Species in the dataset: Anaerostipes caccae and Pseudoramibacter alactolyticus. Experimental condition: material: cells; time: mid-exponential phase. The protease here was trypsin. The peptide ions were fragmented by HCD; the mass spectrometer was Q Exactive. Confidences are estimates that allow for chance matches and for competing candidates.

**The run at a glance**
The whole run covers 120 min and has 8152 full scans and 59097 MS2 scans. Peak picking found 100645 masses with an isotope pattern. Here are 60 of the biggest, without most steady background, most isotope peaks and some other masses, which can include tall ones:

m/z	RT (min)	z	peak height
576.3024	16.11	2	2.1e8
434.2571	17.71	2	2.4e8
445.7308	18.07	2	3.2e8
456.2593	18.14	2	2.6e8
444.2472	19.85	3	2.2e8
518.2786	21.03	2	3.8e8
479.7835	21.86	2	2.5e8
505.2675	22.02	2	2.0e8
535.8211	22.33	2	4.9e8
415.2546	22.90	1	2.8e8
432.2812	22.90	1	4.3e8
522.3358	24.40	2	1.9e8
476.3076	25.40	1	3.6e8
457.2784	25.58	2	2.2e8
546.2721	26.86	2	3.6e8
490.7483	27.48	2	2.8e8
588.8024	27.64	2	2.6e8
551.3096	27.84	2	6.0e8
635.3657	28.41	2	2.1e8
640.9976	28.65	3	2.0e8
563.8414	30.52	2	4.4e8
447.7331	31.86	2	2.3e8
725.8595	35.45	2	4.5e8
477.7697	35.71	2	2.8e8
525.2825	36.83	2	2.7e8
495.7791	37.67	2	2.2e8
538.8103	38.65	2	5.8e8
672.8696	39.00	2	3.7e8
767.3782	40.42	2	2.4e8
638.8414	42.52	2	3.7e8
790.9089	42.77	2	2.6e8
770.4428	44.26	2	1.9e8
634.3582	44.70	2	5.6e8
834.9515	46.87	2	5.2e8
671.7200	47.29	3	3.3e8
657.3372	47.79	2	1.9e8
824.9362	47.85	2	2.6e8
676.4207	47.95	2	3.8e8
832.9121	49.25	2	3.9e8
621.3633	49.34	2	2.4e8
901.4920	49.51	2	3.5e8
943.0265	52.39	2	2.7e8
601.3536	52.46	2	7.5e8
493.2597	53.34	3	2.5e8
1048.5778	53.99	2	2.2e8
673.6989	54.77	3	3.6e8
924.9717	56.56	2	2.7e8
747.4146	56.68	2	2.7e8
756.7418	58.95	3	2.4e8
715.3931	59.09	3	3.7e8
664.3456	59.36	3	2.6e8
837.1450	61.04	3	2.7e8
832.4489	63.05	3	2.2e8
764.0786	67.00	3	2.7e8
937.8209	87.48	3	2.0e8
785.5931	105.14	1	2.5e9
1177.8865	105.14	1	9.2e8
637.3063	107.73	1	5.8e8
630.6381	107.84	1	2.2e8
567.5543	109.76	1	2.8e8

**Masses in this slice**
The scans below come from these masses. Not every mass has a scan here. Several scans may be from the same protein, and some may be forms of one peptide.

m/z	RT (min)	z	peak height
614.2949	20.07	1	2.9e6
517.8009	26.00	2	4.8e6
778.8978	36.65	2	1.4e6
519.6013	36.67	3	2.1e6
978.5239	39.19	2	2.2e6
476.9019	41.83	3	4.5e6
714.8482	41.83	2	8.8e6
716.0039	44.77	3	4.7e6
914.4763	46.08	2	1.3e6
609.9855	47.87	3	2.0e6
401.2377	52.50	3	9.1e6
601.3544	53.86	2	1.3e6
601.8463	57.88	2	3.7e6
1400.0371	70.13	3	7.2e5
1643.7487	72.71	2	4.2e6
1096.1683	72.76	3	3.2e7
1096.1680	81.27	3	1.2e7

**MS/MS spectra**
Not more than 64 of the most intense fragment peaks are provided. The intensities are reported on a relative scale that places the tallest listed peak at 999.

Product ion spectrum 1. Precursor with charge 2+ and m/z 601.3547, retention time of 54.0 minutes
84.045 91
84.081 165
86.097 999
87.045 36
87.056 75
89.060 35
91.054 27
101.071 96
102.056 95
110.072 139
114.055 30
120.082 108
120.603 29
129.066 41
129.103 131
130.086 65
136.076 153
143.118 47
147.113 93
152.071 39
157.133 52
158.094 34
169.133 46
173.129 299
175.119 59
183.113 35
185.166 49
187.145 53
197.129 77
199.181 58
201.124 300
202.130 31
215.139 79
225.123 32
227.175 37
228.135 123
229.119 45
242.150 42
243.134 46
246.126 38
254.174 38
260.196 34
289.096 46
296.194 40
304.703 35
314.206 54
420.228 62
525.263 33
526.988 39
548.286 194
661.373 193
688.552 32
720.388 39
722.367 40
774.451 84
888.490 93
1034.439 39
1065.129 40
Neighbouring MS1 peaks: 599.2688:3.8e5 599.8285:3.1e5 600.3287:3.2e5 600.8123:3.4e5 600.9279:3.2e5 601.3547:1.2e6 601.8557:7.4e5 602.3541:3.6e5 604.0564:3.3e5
Shortlist:
* SLLNIIGAC[Carbamidomethyl]IK	secure
From: Phosphocarrier, HPr family (ANACAC_03720, B0MJA8, Anaerostipes caccae)
Assigned peaks: 147.113 (y1), 260.196 (y2), 420.228 (y3), 548.286 (y5), 661.373 (y6), 774.451 (y7), 888.490 (y8), 201.124 (b2), 314.206 (b3), 129.103 (y1-H2O), 130.086 (y1-NH3), 183.113 (b2-H2O), 296.194 (b3-H2O), 173.129 (a2), 101.071 (GA-CO internal), 129.066 (GA internal), 199.181 (LL-CO internal), 227.175 (LL internal), 228.135 (LN internal), 242.150 (IGA internal), 289.096 (GAC[Carbamidomethyl] internal), 84.081 (K-NH3 immonium), 86.097 (L/I immonium), 87.056 (N immonium)

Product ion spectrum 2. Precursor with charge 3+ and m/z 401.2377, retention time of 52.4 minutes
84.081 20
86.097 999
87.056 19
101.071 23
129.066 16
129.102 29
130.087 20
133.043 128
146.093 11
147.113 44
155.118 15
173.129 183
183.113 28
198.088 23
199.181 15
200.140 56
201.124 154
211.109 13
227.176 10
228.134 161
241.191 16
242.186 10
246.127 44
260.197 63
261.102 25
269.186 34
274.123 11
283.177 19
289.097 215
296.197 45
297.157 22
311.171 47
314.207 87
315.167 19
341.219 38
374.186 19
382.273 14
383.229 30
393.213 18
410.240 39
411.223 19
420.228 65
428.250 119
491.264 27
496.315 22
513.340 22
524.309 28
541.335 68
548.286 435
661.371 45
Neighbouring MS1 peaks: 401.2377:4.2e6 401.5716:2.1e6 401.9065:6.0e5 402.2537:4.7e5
The same neutral mass as scan 1, in a different charge state, but 2 min earlier. Recurring here: that scan's b2, b3, y1, y2, y3, y5 and y6.
Shortlist:
* SLLNIIGAC[Carbamidomethyl]IK	secure
From: Phosphocarrier, HPr family (ANACAC_03720, B0MJA8, Anaerostipes caccae)
Assigned peaks: 147.113 (y1), 260.197 (y2), 420.228 (y3), 491.264 (y4), 548.286 (y5), 661.371 (y6), 201.124 (b2), 314.207 (b3), 428.250 (b4), 541.335 (b5), 129.102 (y1-H2O), 130.087 (y1-NH3), 242.186 (y2-H2O), 183.113 (b2-H2O), 296.197 (b3-H2O), 410.240 (b4-H2O), 411.223 (b4-NH3), 524.309 (b5-NH3), 173.129 (a2), 513.340 (a5), 101.071 (GA-CO internal), 129.066 (GA internal), 199.181 (LL-CO internal), 200.140 (LN-CO internal), 227.176 (LL internal), 228.134 (LN internal), 246.127 (C[Carbamidomethyl]I-CO internal), 274.123 (C[Carbamidomethyl]I internal), 289.097 (GAC[Carbamidomethyl] internal), 341.219 (LLN internal), 84.081 (K-NH3 immonium), 86.097 (L/I immonium), 87.056 (N immonium), 133.043 (C(cam) immonium)

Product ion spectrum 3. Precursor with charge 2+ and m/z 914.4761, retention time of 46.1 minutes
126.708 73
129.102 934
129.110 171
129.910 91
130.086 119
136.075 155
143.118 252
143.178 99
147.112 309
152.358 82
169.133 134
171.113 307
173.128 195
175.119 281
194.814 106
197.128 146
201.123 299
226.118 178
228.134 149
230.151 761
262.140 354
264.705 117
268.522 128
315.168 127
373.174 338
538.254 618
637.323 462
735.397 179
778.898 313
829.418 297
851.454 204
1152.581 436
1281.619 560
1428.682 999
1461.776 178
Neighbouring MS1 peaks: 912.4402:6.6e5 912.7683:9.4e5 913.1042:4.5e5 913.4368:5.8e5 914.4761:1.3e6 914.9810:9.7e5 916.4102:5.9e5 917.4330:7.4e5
Shortlist:
* AVTKFESDVTIVFEDK	secure
From: Phosphocarrier, HPr family (ANACAC_03720, B0MJA8, Anaerostipes caccae)
Assigned peaks: 147.112 (y1), 262.140 (y2), 538.254 (y4), 637.323 (y5), 851.454 (y7), 1152.581 (y10), 1281.619 (y11), 1428.682 (y12), 778.898 (y13^2), 829.418 (y14^2), 171.113 (b2), 129.102 (y1-H2O), 130.086 (y1-NH3), 373.174 (y3-H2O), 143.118 (a2), 173.128 (VT-CO internal), 201.123 (VT internal), 230.151 (TK internal)

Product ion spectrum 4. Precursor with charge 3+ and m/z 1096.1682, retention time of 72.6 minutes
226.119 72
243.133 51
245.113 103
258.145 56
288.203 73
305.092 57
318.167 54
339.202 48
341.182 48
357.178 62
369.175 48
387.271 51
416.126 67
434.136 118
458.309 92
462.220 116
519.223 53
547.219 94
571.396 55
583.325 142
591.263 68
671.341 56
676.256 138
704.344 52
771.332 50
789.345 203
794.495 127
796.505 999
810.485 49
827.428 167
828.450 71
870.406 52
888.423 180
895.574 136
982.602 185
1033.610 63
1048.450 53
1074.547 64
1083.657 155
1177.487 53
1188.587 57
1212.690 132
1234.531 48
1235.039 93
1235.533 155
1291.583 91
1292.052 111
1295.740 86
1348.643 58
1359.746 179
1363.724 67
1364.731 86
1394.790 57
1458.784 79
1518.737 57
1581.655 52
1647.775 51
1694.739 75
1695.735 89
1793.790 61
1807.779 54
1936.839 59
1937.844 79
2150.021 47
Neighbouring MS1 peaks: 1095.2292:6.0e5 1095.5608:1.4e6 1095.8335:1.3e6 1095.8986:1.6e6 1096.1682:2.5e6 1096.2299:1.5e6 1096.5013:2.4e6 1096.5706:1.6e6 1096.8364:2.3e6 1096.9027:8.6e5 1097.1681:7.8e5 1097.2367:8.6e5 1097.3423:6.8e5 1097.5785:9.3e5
Shortlist:
* C[Carbamidomethyl]GSEIELVC[Carbamidomethyl]EGPDEEAALAHATELIESGLGE selected as M+1	probable
From: Phosphocarrier, HPr family (ANACAC_03720, B0MJA8, Anaerostipes caccae)
Assigned peaks: 318.167 (y3), 462.220 (y5), 591.263 (y6), 704.344 (y7), 305.092 (b3), 434.136 (b4), 547.219 (b5), 676.256 (b6), 789.345 (b7), 888.423 (b8), 1048.450 (b9), 1177.487 (b10), 1234.531 (b11), 1235.039 (b23^2), 1291.583 (b24^2), 357.178 (y4-H2O), 416.126 (b4-H2O), 771.332 (b7-H2O), 870.406 (b8-H2O), 519.223 (a5), 258.145 (SGL internal), 1235.533 (b23^2 M+1)

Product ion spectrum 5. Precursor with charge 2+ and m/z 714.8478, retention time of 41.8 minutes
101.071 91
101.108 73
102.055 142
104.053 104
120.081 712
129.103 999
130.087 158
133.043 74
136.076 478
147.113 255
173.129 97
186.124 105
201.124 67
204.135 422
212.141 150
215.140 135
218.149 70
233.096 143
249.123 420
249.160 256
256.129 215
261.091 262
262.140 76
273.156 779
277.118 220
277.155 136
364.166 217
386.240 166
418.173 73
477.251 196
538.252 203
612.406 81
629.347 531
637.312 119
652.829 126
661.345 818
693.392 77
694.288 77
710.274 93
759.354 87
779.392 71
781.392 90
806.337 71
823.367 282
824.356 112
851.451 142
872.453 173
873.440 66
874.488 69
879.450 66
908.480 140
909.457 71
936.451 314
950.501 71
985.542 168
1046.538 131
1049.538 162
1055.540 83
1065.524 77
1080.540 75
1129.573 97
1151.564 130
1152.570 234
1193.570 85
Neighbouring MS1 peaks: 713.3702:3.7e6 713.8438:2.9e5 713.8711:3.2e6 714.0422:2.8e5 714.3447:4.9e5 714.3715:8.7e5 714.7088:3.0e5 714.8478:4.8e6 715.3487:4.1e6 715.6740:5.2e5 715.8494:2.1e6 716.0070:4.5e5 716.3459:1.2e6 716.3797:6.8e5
Against scan 3, this peptide measures about 399.26 Da lighter. Recurring here: scan 3's y1, y2, y4, y5, y7 and y10.
Shortlist:
* FESDVTIVFEDK	secure
From: Phosphocarrier, HPr family (ANACAC_03720, B0MJA8, Anaerostipes caccae)
Assigned peaks: 147.113 (y1), 262.140 (y2), 538.252 (y4), 637.312 (y5), 851.451 (y7), 950.501 (y8), 1152.570 (y10), 277.118 (b2), 129.103 (y1-H2O), 130.087 (y1-NH3), 873.440 (b8-H2O), 249.123 (a2), 101.108 (K immonium), 102.055 (E immonium), 120.081 (F immonium)

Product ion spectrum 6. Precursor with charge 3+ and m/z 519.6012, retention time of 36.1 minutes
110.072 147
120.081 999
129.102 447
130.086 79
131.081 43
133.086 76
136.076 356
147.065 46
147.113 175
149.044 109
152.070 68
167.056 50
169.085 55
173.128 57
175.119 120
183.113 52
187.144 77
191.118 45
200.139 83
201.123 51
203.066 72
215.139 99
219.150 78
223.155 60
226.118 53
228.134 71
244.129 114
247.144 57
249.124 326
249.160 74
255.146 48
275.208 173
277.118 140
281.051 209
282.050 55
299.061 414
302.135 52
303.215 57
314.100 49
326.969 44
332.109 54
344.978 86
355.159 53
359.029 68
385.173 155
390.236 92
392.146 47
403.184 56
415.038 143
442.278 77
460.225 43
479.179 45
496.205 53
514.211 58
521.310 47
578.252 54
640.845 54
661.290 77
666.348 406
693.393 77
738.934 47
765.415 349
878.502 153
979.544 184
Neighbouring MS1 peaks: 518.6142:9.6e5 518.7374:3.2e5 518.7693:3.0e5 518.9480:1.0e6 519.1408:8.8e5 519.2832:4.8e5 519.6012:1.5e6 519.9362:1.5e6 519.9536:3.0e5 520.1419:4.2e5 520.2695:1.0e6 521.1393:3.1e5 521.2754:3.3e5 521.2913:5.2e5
Relative to scan 5, the neutral mass is about 128.10 Da heavier. Shared peaks include that scan's b2 and y1. Shifted by that mass: scan 5's y2 to 390.236 (y3 here), y4 to 666.348 (y5 here), y5 to 765.415 (y6 here), y7 to 979.544 (y8 here).
Shortlist:
* FESDVTIVFEDKK	secure
From: Phosphocarrier, HPr family (ANACAC_03720, B0MJA8, Anaerostipes caccae)
Assigned peaks: 147.113 (y1), 275.208 (y2), 390.236 (y3), 666.348 (y5), 765.415 (y6), 878.502 (y7), 979.544 (y8), 640.845 (y11^2), 277.118 (b2), 479.179 (b4), 578.252 (b5), 129.102 (y1-H2O), 130.086 (y1-NH3), 661.290 (b6-H2O), 249.124 (a2), 173.128 (VT-CO internal), 183.113 (VT-H2O internal), 187.144 (TI-CO internal), 201.123 (VT internal), 203.066 (SD internal), 215.139 (TI internal), 219.150 (VF-CO internal), 244.129 (DK internal), 247.144 (VF internal), 302.135 (SDV internal), 314.100 (ESD-H2O internal), 332.109 (ESD internal), 392.146 (FED internal), 403.184 (SDVT internal), 120.081 (F immonium)

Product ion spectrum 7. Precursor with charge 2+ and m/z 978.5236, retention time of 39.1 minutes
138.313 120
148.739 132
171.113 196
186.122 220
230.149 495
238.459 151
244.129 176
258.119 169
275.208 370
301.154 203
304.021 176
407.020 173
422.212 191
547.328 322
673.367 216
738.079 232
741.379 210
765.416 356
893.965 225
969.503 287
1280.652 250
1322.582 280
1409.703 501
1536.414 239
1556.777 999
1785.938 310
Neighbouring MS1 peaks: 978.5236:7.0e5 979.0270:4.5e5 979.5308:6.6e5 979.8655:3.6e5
Against scan 3, this peptide measures about 128.10 Da heavier. Recurring here: that scan's b2. Shifted by that mass: scan 3's y1 to 275.208 (y2 here), y5 to 765.416 (y6 here), y10 to 1280.652 (y11 here), y11 to 1409.703 (y12 here), y12 to 1556.777 (y13 here).
Shortlist:
* AVTKFESDVTIVFEDKK	probable
From: Phosphocarrier, HPr family (ANACAC_03720, B0MJA8, Anaerostipes caccae)
Assigned peaks: 275.208 (y2), 765.416 (y6), 1280.652 (y11), 1409.703 (y12), 1556.777 (y13), 1785.938 (y15), 171.113 (b2), 547.328 (b5), 969.503 (parent-H2O^2), 230.149 (TK internal), 244.129 (DK internal)

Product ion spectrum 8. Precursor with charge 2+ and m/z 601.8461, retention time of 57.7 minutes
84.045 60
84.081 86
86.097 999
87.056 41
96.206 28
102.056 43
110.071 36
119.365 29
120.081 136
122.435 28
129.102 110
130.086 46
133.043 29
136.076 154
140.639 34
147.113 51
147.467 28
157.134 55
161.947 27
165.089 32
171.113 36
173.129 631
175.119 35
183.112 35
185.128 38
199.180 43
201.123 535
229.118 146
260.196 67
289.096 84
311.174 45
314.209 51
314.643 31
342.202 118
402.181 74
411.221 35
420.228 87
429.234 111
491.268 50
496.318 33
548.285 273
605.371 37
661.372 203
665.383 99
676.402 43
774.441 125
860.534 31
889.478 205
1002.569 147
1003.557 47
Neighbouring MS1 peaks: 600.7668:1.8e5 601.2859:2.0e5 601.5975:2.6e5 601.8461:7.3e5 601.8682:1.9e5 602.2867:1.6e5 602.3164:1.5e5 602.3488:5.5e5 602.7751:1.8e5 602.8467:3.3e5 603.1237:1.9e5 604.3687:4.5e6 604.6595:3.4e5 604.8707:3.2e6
Relative to scan 1, the neutral mass is about 0.98 Da heavier. The peaks in common include that scan's b2, b3, y1, y2, y3, y5 and y6. Shifted by that mass: scan 1's y8 to 889.478.
Shortlist:
* SLLN[Deamidated]IIGAC[Carbamidomethyl]IK	secure
From: Phosphocarrier, HPr family (ANACAC_03720, B0MJA8, Anaerostipes caccae)
Assigned peaks: 147.113 (y1), 260.196 (y2), 420.228 (y3), 491.268 (y4), 548.285 (y5), 661.372 (y6), 889.478 (y8), 1002.569 (y9), 201.123 (b2), 314.209 (b3), 429.234 (b4), 129.102 (y1-H2O), 130.086 (y1-NH3), 183.112 (b2-H2O), 411.221 (b4-H2O), 173.129 (a2), 171.113 (IG internal), 229.118 (LN[Deamidated] internal), 289.096 (GAC[Carbamidomethyl] internal), 342.202 (LLN[Deamidated] internal), 402.181 (IGAC[Carbamidomethyl] internal), 84.081 (K-NH3 immonium), 86.097 (L/I immonium), 133.043 (C(cam) immonium)

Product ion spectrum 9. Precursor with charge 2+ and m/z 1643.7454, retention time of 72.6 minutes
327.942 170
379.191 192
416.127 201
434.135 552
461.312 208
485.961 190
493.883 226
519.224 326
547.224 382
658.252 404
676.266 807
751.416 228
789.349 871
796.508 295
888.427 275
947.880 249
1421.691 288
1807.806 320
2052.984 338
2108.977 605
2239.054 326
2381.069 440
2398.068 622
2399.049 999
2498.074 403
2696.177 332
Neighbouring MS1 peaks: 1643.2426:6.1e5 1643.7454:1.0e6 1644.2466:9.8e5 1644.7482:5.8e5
Shortlist:
* C[Carbamidomethyl]GSEIELVC[Carbamidomethyl]EGPDEEAALAHATELIESGLGE selected as M+1	uncertain
From: Phosphocarrier, HPr family (ANACAC_03720, B0MJA8, Anaerostipes caccae), if the peptide is right
Assigned peaks: 2108.977 (y21), 2398.068 (y23), 434.135 (b4), 547.224 (b5), 676.266 (b6), 789.349 (b7), 888.427 (b8), 416.127 (b4-H2O), 658.252 (b6-H2O), 519.224 (a5)

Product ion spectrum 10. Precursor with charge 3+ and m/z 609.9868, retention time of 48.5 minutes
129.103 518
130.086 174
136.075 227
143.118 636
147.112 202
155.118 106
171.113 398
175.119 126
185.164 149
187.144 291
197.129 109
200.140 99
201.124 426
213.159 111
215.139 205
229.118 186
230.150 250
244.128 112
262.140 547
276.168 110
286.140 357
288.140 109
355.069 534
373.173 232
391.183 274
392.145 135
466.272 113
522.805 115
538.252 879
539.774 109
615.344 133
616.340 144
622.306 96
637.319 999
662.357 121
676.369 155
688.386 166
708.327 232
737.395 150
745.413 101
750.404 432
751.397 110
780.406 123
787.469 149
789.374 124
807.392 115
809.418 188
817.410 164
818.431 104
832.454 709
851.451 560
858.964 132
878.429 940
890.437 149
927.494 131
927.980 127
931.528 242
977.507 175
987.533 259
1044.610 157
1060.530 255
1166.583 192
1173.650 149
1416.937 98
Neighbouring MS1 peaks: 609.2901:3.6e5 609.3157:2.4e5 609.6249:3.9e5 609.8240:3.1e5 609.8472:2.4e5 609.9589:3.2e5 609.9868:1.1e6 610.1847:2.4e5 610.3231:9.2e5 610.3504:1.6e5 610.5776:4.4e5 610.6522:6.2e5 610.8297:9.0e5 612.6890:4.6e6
The same neutral mass as scan 3, in a different charge state, but 2 min later. The peaks in common include scan 3's b2, y1, y2, y4, y5 and y7.
Shortlist:
* AVTKFESDVTIVFEDK	secure
From: Phosphocarrier, HPr family (ANACAC_03720, B0MJA8, Anaerostipes caccae)
Assigned peaks: 147.112 (y1), 262.140 (y2), 391.183 (y3), 538.252 (y4), 637.319 (y5), 750.404 (y6), 851.451 (y7), 171.113 (b2), 676.369 (b6), 878.429 (b8), 539.774 (b10^2), 129.103 (y1-H2O), 130.086 (y1-NH3), 244.128 (y2-H2O), 373.173 (y3-H2O), 1060.530 (b10-H2O), 143.118 (a2), 185.164 (IV-CO internal), 187.144 (TI-CO internal), 197.129 (TI-H2O internal), 201.124 (VT internal), 213.159 (IV internal), 215.139 (TI internal), 230.150 (TK internal), 392.145 (FED internal)

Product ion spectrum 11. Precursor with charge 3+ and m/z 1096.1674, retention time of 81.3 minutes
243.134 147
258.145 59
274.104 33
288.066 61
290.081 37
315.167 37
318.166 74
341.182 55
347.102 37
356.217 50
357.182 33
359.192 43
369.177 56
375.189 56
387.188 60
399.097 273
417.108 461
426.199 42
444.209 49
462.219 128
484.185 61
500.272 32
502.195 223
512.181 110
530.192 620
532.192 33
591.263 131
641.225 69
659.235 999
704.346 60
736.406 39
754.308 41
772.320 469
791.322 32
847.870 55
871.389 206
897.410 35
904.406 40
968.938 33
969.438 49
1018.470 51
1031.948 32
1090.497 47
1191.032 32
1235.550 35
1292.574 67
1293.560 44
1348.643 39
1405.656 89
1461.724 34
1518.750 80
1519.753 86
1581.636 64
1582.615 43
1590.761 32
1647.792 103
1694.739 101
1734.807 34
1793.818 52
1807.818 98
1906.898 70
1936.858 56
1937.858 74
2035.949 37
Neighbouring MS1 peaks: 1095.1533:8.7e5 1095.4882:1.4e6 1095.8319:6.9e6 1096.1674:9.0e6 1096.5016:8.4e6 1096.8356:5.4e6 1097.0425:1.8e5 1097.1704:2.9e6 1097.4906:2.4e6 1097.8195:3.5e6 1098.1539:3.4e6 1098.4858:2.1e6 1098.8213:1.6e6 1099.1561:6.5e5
Shortlist:
* C[Carbamidomethyl]GSEIELVC[Carbamidomethyl]EGPDEEAALAHATELIESGLGE selected as M+1	uncertain
From: Phosphocarrier, HPr family (ANACAC_03720, B0MJA8, Anaerostipes caccae), if the peptide is right
Assigned peaks: 318.166 (y3), 375.189 (y4), 462.219 (y5), 591.263 (y6), 704.346 (y7), 444.209 (y5-H2O)

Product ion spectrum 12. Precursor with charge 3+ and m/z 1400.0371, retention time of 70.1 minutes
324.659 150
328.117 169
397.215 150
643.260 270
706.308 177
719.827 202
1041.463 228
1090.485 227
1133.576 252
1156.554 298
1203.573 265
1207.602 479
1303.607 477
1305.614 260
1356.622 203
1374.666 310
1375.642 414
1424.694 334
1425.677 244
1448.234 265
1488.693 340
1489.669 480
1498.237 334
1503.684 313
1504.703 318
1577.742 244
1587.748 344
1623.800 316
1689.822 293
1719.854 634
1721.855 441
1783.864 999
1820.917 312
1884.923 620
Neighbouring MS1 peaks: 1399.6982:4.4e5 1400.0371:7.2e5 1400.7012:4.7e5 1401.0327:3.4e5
Shortlist: no peptide assigned

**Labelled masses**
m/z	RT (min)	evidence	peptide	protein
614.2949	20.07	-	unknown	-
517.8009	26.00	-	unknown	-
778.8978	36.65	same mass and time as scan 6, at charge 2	FESDVTIVFEDKK	Phosphocarrier, HPr family (B0MJA8)
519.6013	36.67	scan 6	FESDVTIVFEDKK	Phosphocarrier, HPr family (B0MJA8)
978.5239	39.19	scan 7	AVTKFESDVTIVFEDKK	Phosphocarrier, HPr family (B0MJA8)
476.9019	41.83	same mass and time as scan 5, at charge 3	FESDVTIVFEDK	Phosphocarrier, HPr family (B0MJA8)
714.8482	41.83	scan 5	FESDVTIVFEDK	Phosphocarrier, HPr family (B0MJA8)
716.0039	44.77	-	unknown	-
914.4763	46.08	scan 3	AVTKFESDVTIVFEDK	Phosphocarrier, HPr family (B0MJA8)
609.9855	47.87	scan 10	AVTKFESDVTIVFEDK	Phosphocarrier, HPr family (B0MJA8)
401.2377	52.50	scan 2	SLLNIIGAC[Carbamidomethyl]IK	Phosphocarrier, HPr family (B0MJA8)
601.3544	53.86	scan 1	SLLNIIGAC[Carbamidomethyl]IK	Phosphocarrier, HPr family (B0MJA8)
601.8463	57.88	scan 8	SLLN[Deamidated]IIGAC[Carbamidomethyl]IK	Phosphocarrier, HPr family (B0MJA8)
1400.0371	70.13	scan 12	unknown	-
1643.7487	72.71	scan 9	C[Carbamidomethyl]GSEIELVC[Carbamidomethyl]EGPDEEAALAHATELIESGLGE selected as M+1 (uncertain)	Phosphocarrier, HPr family (B0MJA8), if the peptide is right
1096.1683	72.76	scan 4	C[Carbamidomethyl]GSEIELVC[Carbamidomethyl]EGPDEEAALAHATELIESGLGE selected as M+1	Phosphocarrier, HPr family (B0MJA8)
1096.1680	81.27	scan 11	C[Carbamidomethyl]GSEIELVC[Carbamidomethyl]EGPDEEAALAHATELIESGLGE selected as M+1 (uncertain)	Phosphocarrier, HPr family (B0MJA8), if the peptide is right

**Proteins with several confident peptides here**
- Scans 1, 2, 3, 4, 5, 6, 7, 8 and 10: 6 peptides of Phosphocarrier, HPr family (ANACAC_03720, B0MJA8, Anaerostipes caccae). These scans cover residues 25-41 and 46-87 of its 87 residues. Scans 9 and 11 may belong here too.